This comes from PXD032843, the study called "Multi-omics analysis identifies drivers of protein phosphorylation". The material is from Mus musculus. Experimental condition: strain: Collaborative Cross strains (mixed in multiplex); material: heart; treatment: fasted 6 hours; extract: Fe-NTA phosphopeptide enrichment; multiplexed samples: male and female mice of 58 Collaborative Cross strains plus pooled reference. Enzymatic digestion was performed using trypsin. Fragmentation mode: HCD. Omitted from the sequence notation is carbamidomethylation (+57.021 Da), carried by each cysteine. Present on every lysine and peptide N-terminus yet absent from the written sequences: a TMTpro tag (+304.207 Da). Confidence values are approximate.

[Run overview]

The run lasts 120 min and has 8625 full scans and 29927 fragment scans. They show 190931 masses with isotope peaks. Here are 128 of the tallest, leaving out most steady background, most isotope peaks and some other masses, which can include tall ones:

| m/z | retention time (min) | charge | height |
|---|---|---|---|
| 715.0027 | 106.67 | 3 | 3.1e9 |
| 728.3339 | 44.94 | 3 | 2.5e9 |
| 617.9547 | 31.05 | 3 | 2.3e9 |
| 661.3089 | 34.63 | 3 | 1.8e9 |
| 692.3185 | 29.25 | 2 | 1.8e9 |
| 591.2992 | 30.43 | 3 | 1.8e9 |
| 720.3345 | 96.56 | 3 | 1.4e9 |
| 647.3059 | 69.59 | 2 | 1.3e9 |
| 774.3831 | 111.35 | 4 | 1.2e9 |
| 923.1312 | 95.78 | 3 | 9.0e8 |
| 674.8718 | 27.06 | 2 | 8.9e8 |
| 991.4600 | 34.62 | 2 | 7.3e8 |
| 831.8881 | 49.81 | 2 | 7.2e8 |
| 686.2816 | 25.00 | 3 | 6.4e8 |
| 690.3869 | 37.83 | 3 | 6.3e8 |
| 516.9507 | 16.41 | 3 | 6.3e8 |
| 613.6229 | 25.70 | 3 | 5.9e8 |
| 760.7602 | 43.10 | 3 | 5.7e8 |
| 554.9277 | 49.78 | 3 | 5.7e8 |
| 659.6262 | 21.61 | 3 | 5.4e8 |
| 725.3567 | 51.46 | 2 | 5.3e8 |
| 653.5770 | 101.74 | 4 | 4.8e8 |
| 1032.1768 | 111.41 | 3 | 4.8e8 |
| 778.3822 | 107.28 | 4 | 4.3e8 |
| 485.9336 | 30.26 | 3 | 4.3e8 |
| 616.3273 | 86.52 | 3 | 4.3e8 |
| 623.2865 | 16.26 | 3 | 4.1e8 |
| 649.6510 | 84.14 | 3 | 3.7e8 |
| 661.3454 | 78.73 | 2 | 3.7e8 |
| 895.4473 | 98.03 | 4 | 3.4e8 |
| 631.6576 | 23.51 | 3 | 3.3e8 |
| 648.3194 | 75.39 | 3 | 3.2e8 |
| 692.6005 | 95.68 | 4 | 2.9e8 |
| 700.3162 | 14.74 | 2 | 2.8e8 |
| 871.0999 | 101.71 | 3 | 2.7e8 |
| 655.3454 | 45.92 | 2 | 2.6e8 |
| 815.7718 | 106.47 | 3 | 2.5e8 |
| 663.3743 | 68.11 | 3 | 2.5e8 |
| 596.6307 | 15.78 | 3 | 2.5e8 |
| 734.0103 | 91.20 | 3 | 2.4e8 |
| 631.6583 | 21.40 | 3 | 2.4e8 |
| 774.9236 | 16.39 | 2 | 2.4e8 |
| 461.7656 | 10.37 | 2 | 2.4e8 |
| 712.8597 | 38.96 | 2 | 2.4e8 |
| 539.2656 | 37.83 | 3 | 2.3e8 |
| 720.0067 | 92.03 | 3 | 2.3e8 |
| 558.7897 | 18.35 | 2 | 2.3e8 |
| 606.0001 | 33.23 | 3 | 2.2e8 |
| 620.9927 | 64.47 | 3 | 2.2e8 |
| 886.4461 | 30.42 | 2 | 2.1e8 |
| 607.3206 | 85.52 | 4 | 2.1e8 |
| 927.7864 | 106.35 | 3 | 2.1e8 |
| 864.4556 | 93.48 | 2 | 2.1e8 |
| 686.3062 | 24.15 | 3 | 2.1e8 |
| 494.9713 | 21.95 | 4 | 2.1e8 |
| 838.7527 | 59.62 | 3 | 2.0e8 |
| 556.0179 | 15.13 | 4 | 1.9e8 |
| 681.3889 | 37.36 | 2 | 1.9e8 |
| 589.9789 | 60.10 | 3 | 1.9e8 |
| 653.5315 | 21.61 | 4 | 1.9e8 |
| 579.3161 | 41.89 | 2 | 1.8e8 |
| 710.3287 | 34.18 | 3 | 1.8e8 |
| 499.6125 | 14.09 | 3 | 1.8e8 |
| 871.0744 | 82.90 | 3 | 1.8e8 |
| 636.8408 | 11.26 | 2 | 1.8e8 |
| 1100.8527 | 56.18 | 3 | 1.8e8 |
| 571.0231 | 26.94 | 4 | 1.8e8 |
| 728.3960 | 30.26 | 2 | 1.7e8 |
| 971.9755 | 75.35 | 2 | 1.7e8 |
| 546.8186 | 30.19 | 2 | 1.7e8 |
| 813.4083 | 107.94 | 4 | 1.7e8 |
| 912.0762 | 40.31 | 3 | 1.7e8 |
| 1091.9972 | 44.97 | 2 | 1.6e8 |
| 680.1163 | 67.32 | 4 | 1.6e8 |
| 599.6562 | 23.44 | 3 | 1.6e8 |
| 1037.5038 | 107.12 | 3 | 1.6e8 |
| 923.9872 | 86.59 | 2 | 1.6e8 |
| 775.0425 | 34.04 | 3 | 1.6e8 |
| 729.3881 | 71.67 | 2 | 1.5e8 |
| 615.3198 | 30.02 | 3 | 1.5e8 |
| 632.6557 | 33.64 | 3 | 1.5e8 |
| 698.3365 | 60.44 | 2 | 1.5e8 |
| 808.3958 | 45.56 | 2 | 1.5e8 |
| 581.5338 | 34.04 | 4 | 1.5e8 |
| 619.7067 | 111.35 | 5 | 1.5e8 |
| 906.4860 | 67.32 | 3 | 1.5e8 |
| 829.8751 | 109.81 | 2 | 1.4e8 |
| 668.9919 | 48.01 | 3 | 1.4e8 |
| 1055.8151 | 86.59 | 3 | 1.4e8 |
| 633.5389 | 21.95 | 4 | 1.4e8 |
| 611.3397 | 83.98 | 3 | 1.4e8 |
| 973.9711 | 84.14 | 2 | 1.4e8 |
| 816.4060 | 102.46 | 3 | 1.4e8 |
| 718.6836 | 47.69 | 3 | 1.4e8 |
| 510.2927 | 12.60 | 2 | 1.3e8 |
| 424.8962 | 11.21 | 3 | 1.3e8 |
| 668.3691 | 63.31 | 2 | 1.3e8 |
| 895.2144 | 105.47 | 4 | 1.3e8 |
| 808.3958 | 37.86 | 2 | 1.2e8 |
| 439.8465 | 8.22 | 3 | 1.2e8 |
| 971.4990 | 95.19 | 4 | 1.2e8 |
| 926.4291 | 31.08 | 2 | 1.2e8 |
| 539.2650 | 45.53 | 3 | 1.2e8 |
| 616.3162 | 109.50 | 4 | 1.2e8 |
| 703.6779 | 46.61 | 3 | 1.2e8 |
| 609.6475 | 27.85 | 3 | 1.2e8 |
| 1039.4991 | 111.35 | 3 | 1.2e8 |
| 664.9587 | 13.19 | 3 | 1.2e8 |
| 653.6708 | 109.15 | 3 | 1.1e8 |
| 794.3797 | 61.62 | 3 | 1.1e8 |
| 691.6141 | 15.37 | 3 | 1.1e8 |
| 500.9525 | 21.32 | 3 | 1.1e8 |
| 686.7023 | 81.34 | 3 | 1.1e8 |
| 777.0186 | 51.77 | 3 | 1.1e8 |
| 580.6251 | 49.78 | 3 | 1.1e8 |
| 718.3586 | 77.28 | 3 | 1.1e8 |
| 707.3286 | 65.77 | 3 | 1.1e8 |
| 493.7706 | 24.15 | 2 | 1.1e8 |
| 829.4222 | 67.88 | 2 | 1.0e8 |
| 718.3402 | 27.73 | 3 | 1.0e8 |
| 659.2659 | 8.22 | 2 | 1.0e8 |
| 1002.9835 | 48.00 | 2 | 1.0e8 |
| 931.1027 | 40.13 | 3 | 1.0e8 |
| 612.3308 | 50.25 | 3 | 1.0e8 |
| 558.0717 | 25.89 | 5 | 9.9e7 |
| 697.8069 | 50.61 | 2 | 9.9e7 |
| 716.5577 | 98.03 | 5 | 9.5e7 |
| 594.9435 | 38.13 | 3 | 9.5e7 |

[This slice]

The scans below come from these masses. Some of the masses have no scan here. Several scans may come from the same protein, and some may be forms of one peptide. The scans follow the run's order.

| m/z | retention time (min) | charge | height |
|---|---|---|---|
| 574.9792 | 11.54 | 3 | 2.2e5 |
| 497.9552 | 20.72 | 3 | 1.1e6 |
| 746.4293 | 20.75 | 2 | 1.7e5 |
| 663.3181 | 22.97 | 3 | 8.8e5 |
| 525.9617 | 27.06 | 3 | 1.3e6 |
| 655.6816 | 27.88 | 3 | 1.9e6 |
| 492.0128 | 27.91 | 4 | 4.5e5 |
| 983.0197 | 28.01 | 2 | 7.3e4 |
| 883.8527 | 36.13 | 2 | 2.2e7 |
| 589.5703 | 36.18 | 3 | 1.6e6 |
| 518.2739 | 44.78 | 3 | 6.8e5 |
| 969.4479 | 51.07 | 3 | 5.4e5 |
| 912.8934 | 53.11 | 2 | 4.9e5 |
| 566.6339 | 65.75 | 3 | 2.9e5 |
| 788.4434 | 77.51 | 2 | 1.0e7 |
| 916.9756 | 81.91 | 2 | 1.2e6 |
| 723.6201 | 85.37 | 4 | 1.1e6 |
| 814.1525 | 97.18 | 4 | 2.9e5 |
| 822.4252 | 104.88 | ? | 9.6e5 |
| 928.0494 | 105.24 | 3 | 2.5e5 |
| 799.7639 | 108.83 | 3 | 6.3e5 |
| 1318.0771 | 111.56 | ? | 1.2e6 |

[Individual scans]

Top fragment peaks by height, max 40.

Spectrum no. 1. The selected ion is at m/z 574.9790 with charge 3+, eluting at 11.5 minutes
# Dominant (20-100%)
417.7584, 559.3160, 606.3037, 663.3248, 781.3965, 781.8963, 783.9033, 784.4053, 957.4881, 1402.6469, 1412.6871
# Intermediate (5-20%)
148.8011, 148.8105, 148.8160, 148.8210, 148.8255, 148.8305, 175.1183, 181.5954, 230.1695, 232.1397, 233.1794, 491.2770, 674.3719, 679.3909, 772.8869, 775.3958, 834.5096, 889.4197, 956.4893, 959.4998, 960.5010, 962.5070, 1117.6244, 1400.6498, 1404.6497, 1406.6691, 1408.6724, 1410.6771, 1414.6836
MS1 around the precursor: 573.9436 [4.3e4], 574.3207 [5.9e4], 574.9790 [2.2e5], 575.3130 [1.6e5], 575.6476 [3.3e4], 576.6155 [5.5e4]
Annotation:
ion	m/z
y8++	559.3160
b3	606.3037
y5++	417.7584
b4	663.3248
b6	889.4197
y8	1117.6244
b2	491.2770
y5	834.5096
y1	175.1183
y2	232.1397
Ranking: {"GEDGPEGP(+15.99)KGR": 0.75}
Protein: Collagen alpha-1(V) chain (Col5a1, O88207) (or a close relative), if the peptide is right

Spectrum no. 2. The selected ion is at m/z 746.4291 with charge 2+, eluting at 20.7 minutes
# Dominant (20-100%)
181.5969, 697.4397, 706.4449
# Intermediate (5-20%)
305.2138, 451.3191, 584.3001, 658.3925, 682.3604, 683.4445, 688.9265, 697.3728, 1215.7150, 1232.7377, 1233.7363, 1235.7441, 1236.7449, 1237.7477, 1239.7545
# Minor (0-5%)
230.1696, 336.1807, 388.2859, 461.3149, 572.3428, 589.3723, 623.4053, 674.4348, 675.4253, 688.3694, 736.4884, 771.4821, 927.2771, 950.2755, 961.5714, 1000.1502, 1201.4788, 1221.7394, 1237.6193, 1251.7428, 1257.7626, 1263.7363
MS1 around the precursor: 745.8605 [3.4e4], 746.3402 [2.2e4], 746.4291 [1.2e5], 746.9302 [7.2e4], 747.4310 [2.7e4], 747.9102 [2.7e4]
Annotation:
ion	m/z
precursor-H3PO4++	697.4397
b3-H3PO4	658.3925
tag ion	305.2138
y1	451.3191
b1	461.3149
y3	623.4053
b4-H3PO4	771.4821
b2	589.3723
y4	736.4884
b2-NH3	572.3428
Ranking: {"RQS(+79.97)LATK": 0.99}
Protein: Unconventional myosin-Ic (Myo1c, Q9WTI7)

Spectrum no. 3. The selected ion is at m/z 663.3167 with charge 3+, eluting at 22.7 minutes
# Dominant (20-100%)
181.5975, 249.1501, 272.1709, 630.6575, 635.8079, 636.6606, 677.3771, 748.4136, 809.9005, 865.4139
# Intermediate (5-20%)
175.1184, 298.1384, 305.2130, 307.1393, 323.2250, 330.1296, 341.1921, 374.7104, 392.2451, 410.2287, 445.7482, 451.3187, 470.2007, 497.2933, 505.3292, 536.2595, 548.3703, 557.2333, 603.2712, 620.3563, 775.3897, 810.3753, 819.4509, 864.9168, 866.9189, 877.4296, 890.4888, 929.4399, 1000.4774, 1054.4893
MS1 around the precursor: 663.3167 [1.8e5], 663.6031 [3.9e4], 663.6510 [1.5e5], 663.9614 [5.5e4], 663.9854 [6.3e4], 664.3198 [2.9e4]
Annotation: -
Ranking: not identified

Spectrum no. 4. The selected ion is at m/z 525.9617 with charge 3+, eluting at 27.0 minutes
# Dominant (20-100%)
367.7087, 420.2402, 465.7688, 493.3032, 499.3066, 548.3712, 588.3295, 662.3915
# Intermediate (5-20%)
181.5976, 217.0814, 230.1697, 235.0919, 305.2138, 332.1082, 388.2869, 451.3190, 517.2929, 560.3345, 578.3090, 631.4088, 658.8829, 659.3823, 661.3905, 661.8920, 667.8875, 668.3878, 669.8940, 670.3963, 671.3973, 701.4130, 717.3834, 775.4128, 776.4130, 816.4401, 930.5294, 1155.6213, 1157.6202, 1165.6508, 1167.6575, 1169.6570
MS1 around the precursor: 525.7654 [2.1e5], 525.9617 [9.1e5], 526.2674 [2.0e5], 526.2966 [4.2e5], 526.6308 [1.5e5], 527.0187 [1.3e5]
Annotation:
ion	m/z
b6-H3PO4++	465.7688
precursor-H3PO4+++	493.3032
y2	548.3712
b4++	367.7087
y1	451.3190
tag ion	305.2138
b3	578.3090
b6-H3PO4	930.5294
b4-NH3	717.3834
y3-H3PO4	631.4088
Ranking: {"SADRLT(+79.97)PK": 0.99}
Protein: Phosphatidate phosphatase LPIN1 (Lpin1, Q91ZP3)

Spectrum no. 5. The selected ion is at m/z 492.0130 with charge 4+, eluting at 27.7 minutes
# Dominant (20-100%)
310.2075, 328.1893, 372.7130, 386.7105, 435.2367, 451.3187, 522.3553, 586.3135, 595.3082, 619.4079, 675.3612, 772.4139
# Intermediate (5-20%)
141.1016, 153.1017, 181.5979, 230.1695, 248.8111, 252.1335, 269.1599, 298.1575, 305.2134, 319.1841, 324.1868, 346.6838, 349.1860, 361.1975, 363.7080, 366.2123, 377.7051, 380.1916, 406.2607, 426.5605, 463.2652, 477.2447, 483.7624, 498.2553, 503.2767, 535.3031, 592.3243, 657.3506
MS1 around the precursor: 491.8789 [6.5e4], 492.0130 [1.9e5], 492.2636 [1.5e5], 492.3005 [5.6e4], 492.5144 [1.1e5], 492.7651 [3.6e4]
Annotation:
ion	m/z
y1	451.3187
y2	522.3553
b4-H3PO4	675.3612
y3	619.4079
y3++	310.2075
b5-H3PO4	772.4139
internal PPGQ	380.1916
b2	535.3031
b1	406.2607
internal PPPG	349.1860
b3	592.3243
tag ion	305.2134
internal PPG	252.1335
internal PPPGQ	477.2447
Ranking: {"TEGT(+79.97)PPPPGQPAK": 0.99}
Protein: HECT domain E3 ubiquitin protein ligase 4 (Hectd4, E9Q2E4)

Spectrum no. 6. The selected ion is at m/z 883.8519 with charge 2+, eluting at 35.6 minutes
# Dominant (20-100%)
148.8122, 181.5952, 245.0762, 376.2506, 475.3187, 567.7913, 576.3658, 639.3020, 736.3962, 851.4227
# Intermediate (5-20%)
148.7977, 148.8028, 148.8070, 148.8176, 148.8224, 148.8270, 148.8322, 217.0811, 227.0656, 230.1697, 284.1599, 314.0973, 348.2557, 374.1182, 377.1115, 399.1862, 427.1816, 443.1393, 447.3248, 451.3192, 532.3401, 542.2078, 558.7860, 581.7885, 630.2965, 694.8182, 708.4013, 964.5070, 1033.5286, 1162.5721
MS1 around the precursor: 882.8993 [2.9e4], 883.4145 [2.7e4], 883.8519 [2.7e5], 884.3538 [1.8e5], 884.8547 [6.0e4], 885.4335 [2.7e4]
Annotation:
ion	m/z
b5	851.4227
b2	475.3187
b1	376.2506
b3	576.3658
y2-H2O	245.0762
b4	736.3962
b6	964.5070
b7-H3PO4	1033.5286
b8-H3PO4	1162.5721
y3-H2O	374.1182
internal TCD	377.1115
a4	708.4013
a2	447.3248
a1	348.2557
Ranking: {"AVTCDIS(+79.97)EDEED": 0.99}
Protein: Choline-phosphate cytidylyltransferase A (Pcyt1a, P49586)

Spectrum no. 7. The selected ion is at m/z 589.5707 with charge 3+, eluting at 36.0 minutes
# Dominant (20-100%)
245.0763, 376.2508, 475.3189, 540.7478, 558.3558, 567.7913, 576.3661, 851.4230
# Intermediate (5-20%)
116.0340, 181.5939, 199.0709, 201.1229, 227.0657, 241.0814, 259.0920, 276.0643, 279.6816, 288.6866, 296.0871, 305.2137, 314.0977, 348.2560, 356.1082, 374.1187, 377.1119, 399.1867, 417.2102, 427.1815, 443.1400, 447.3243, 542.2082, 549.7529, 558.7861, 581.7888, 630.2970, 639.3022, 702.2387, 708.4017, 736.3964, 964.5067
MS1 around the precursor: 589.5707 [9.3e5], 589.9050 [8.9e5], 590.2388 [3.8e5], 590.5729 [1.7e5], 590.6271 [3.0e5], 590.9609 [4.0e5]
The same neutral mass as scan 6, in a different charge state and at about the same time. Recurring here: that scan's b1, b2, b3, b4, b5 and b6.
Annotation:
ion	m/z
b2	475.3189
b5	851.4230
b1	376.2508
y2-H2O	245.0763
b3	576.3661
b3-H2O	558.3558
b4	736.3964
a1	348.2560
internal CD	276.0643
internal EE-H2O	241.0814
a2	447.3243
internal TCD	377.1119
b6	964.5067
internal VT	201.1229
tag ion	305.2137
a4	708.4017
y3-H2O	374.1187
y1-H2O	116.0340
internal EE	259.0920
Ranking: {"AVTCDIS(+79.97)EDEED": 0.99}
Protein: Choline-phosphate cytidylyltransferase A (Pcyt1a, P49586)

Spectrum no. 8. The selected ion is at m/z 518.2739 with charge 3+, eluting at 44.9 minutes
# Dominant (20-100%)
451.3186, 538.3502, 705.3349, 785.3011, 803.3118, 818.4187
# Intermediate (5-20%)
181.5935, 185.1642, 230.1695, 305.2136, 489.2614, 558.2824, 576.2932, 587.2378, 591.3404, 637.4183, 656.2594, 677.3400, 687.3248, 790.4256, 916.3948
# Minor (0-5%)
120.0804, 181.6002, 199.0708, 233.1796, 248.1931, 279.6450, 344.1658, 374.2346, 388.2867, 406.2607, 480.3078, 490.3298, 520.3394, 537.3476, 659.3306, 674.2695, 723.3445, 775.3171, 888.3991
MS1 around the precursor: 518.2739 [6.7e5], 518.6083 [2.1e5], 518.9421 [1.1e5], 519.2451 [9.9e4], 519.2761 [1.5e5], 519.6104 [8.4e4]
Annotation:
ion	m/z
y2	538.3502
b4-H3PO4	705.3349
y1	451.3186
b4	803.3118
b4-H2O	785.3011
b5-H3PO4	818.4187
y3	637.4183
b2-H3PO4	489.2614
b5	916.3948
tag ion	305.2136
b3-H2O	656.2594
b3-H3PO4	576.2932
b2	587.2378
a4	775.3171
a5	888.3991
b3	674.2695
y2-H2O	520.3394
Ranking: {"S(+79.97)DSELVSK": 0.99}
Protein: Phosphatidate phosphatase LPIN1 (Lpin1, Q91ZP3)

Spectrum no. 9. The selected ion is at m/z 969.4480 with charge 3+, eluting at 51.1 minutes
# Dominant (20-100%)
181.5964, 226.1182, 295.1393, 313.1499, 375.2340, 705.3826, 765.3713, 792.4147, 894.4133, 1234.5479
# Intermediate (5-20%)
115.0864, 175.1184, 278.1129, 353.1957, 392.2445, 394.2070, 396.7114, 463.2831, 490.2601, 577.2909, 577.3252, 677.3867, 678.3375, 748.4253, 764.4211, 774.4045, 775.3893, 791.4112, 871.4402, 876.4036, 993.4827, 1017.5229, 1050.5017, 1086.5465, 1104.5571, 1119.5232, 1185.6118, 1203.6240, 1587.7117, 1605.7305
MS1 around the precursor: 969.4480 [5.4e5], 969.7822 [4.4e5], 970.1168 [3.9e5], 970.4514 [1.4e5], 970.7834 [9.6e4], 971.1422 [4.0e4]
Annotation:
ion	m/z
b5	792.4147
internal QSP-H2O	295.1393
y8	894.4133
b4	705.3826
y7	765.3713
y12-H3PO4	1234.5479
y3	375.2340
internal PQ	226.1182
internal QSP	313.1499
b3	577.3252
a5	764.4211
y17-H3PO4	1605.7305
b2	463.2831
y11-H3PO4	1119.5232
b5-H2O	774.4045
b7	1017.5229
y5	577.2909
b8-H2O	1086.5465
y1	175.1184
b8	1104.5571
y9	993.4827
b5-NH3	775.3893
y10	1050.5017
b9-H2O	1185.6118
b9	1203.6240
b1	392.2445
y8-H2O	876.4036
a4	677.3867
y4	490.2601
y6	678.3375
Ranking: {"SANQSPQSVGGSGIDS(+79.97)GVESTSDSLR": 0.98}
Protein: Phosphatidate phosphatase LPIN1 (Lpin1, Q91ZP3)

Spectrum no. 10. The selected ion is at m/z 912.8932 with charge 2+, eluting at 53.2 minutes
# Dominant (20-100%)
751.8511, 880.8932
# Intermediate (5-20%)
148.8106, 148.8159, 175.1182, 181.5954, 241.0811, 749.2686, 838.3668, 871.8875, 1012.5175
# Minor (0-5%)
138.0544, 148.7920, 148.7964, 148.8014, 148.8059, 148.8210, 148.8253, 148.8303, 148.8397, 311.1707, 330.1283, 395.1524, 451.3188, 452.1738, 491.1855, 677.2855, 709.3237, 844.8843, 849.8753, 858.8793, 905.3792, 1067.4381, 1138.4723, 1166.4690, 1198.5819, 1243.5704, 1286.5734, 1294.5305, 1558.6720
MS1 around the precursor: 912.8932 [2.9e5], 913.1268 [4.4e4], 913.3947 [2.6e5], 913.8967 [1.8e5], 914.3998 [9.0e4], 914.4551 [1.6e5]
Annotation:
ion	m/z
y8	1012.5175
y1	175.1182
y11++	677.2855
Ranking: {"S(+79.97)SSS(+79.97)MAFANFRR": 0.15, "S(+79.97)S(+79.97)SSMAFANFRR": 0.05, "S(+79.97)SS(+79.97)SMAFANFRR": 0.05}
Localization is not certain.
Protein: non-specific serine/threonine protein kinase (Stk10, Q5DTS2), if the peptide is right

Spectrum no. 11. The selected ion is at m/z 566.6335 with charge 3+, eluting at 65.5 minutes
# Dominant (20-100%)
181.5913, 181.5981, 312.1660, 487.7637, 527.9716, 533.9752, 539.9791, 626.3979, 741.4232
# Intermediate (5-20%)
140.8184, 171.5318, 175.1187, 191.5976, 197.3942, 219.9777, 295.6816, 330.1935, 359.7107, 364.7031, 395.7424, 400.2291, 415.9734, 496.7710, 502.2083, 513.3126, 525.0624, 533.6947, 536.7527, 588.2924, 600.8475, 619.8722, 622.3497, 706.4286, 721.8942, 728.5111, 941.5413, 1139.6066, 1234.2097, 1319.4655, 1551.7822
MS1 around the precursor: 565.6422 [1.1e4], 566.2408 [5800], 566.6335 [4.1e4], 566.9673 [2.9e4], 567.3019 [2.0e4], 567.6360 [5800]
Annotation:
ion	m/z
precursor-H3PO4+++	533.9752
y6	626.3979
b6-H3PO4++	487.7637
y3-NH3	312.1660
y7	741.4232
b3-H3PO4++	330.1935
y5	513.3126
y1	175.1187
y9	941.5413
b6++	536.7527
y4	400.2291
b2++	295.6816
y11-H3PO4	1139.6066
b8-H3PO4++	600.8475
Ranking: {"RES(+79.97)SLDILAPGR": 0.99}
Protein: Pleckstrin homology domain-containing family G member 5 (Plekhg5, Q66T02)

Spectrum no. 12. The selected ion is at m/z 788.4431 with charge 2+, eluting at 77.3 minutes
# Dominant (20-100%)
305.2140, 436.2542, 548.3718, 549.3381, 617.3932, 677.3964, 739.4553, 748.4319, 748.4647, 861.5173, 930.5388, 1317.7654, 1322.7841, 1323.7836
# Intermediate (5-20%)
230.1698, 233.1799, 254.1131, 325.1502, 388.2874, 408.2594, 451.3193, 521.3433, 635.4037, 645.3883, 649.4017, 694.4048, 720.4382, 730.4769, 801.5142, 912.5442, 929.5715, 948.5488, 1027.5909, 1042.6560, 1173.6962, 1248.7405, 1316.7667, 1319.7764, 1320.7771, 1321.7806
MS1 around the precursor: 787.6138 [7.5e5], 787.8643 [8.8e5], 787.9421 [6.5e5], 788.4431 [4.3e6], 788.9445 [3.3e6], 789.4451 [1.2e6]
Annotation:
ion	m/z
precursor-H3PO4++	739.4553
y2	548.3718
b1	436.2542
b3	677.3964
b6-H3PO4	930.5388
b4	748.4319
b2	549.3381
b5	861.5173
tag ion	305.2140
y3-H3PO4	617.3932
y1	451.3193
y5-H3PO4	801.5142
y4-H3PO4	730.4769
a1	408.2594
y7-H3PO4	1042.6560
a3	649.4017
a4	720.4382
y6-H3PO4	929.5715
a2	521.3433
b7-H3PO4	1027.5909
Ranking: {"MLQAIS(+79.97)PK": 0.65, "MLQALS(+79.97)PK": 0.35}
The sequence fits with Ile and with Leu.
Protein: Choline-phosphate cytidylyltransferase A (Pcyt1a, P49586) (or a close relative)

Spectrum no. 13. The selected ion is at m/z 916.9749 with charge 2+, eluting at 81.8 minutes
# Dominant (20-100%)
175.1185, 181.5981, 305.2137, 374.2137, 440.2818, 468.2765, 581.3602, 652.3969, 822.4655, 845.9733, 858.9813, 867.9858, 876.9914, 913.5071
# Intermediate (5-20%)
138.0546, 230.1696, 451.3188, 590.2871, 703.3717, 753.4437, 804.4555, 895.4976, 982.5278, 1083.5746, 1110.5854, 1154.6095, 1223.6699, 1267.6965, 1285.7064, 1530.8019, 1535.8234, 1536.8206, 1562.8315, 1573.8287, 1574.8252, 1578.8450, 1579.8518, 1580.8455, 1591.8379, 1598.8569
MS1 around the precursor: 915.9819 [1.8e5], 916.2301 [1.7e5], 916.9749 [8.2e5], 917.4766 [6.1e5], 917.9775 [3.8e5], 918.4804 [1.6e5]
Annotation:
ion	m/z
y9	913.5071
b1	468.2765
precursor-H3PO4++	867.9858
b2	581.3602
y4	374.2137
b3	652.3969
b5-H3PO4	822.4655
a1	440.2818
y1	175.1185
tag ion	305.2137
y6	590.2871
y13-H3PO4	1267.6965
y7	703.3717
y11-H3PO4	1083.5746
y10-H3PO4	982.5278
y12-H3PO4	1154.6095
b4	753.4437
y9-H2O	895.4976
Ranking: {"YLATS(+79.97)PILSEGAAR": 0.80}
Protein: Phosphatidate phosphatase LPIN1 (Lpin1, Q91ZP3), if the peptide is right

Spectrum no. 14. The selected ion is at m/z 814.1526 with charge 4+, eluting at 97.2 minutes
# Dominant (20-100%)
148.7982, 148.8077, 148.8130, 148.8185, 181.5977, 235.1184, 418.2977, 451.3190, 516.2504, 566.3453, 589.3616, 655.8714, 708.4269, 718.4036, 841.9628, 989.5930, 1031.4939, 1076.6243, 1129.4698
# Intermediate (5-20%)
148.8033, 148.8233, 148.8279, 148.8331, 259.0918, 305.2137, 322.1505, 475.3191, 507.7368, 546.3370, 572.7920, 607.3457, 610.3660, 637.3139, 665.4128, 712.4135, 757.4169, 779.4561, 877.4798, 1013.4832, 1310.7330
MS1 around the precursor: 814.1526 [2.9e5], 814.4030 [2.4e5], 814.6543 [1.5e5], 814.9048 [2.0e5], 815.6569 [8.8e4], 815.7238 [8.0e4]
Annotation:
ion	m/z
y2	566.3453
y1	451.3190
internal PH	235.1184
y9++	655.8714
y6	989.5930
b7-H3PO4	1031.4939
b4	718.4036
b1	418.2977
b7	1129.4698
b3	589.3616
y7	1076.6243
y12++	841.9628
y4	779.4561
y3	665.4128
y9	1310.7330
y13++	877.4798
tag ion	305.2137
internal PHS	322.1505
internal EE	259.0918
b2	475.3191
y10++	712.4135
y8++	607.3457
Ranking: {"IGNEES(+79.97)DLEEACVLPHSPINVDK": 0.99}
Protein: E3 ubiquitin-protein ligase HERC2 (Herc2, Q4U2R1)

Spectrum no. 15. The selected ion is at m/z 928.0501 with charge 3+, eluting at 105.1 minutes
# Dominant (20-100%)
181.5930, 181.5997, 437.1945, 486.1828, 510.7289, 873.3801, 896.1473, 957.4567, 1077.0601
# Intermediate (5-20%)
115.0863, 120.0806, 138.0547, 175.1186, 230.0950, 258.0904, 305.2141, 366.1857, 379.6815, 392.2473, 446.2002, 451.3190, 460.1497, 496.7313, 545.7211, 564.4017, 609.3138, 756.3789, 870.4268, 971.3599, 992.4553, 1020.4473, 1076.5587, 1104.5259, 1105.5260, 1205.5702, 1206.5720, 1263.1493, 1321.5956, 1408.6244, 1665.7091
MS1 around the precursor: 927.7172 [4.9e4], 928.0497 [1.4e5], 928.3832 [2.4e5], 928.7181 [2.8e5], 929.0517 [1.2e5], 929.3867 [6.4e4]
Annotation:
ion	m/z
b5-H3PO4++	437.1945
b5++	486.1828
b5-H3PO4	873.3801
b6-H3PO4++	510.7289
y7	957.4567
y1	175.1186
b4-H3PO4++	379.6815
internal PC	258.0904
b6-H3PO4	1020.4473
internal PC-CO	230.0950
tag ion	305.2141
b1	392.2473
y8 13C	1105.5260
Imm-F	120.0806
y5	756.3789
y9	1205.5702
y6	870.4268
y8	1104.5259
y4	609.3138
b5	971.3599
internal PCSD	460.1497
Ranking: {"SHS(+79.97)CDFPCSDTFSNFTFWR": 0.95}
Protein: Phosphatidate phosphatase LPIN1 (Lpin1, Q91ZP3)

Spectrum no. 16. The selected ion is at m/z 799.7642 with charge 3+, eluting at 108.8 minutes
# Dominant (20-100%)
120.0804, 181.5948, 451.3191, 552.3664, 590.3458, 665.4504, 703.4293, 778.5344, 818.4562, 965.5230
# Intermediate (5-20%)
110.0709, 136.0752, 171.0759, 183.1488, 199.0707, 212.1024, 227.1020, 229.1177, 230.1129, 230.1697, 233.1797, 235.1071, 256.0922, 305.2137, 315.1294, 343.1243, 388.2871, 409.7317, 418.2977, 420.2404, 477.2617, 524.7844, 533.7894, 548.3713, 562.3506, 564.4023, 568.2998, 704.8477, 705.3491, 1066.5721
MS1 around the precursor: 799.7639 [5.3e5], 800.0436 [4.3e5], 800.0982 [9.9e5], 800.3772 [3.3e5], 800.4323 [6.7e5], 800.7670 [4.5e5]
Annotation:
ion	m/z
y2	552.3664
y1	451.3191
b5	818.4562
Imm-F	120.0804
y3	665.4504
b3	590.3458
b4	703.4293
b6	965.5230
y4	778.5344
b7	1066.5721
tag ion	305.2137
b1	420.2404
a3	562.3506
b2	477.2617
internal ID	229.1177
Ranking: {"DGIIDFTS(+79.97)GSELLITK": 0.55, "DGIIDFTSGS(+79.97)ELLITK": 0.40}
Localization is not certain.
Protein: Unconventional myosin-Ic (Myo1c, Q9WTI7)

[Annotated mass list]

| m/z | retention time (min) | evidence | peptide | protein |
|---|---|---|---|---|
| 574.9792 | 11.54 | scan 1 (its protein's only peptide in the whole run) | GEDGPEGP(+15.99)KGR (uncertain) | Col5a1 (or a close relative), if the peptide is right (rests on one peptide) |
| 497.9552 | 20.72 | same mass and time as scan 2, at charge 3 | RQS(+79.97)LATK | Myo1c |
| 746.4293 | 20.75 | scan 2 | RQS(+79.97)LATK | Myo1c |
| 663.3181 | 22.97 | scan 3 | unassigned | - |
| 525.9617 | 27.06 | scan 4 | SADRLT(+79.97)PK | Lpin1 |
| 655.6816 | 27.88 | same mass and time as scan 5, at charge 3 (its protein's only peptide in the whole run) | TEGT(+79.97)PPPPGQPAK | Hectd4 (rests on one peptide) |
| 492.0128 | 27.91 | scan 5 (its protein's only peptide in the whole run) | TEGT(+79.97)PPPPGQPAK | Hectd4 (rests on one peptide) |
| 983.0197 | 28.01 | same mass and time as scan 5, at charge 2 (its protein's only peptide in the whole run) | TEGT(+79.97)PPPPGQPAK | Hectd4 (rests on one peptide) |
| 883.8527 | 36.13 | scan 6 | AVTCDIS(+79.97)EDEED | Pcyt1a |
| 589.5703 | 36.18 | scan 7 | AVTCDIS(+79.97)EDEED | Pcyt1a |
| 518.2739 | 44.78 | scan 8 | S(+79.97)DSELVSK | Lpin1 |
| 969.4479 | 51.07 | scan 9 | SANQSPQSVGGSGIDS(+79.97)GVESTSDSLR | Lpin1 |
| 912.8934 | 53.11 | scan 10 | S(+79.97)SSS(+79.97)MAFANFRR (only a guess) | Stk10, if the peptide is right |
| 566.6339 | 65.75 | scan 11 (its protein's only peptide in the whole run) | RES(+79.97)SLDILAPGR | Plekhg5 (rests on one peptide) |
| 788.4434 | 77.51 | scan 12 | MLQAIS(+79.97)PK (I or L uncertain) | Pcyt1a (or a close relative) |
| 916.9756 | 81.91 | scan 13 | YLATS(+79.97)PILSEGAAR (uncertain) | Lpin1, if the peptide is right |
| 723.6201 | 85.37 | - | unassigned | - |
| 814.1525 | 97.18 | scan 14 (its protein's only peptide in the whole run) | IGNEES(+79.97)DLEEACVLPHSPINVDK | Herc2 (rests on one peptide) |
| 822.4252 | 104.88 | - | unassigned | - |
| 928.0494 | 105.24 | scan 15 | SHS(+79.97)CDFPCSDTFSNFTFWR | Lpin1 |
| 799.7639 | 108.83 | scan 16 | DGIIDFTS(+79.97)GSELLITK (site uncertain) | Myo1c |
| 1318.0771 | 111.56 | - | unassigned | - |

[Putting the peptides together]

- Scans 2 and 16: 2 peptides of Unconventional myosin-Ic (Myo1c, Q9WTI7). These scans cover residues 734-740 and 1032-1047 of its 1063 residues.
- Scans 4, 8, 9 and 15: 4 peptides of Phosphatidate phosphatase LPIN1 (Lpin1, Q91ZP3). These scans cover residues 285-300, 468-493 and 890-908 of its 924 residues. Scan 13 may belong here too.
- Scans 6, 7 and 12: 2 peptides of Choline-phosphate cytidylyltransferase A (Pcyt1a, P49586). These scans cover residues 310-317 and 356-367 of its 367 residues. 1 of the peptides could also come from a close relative.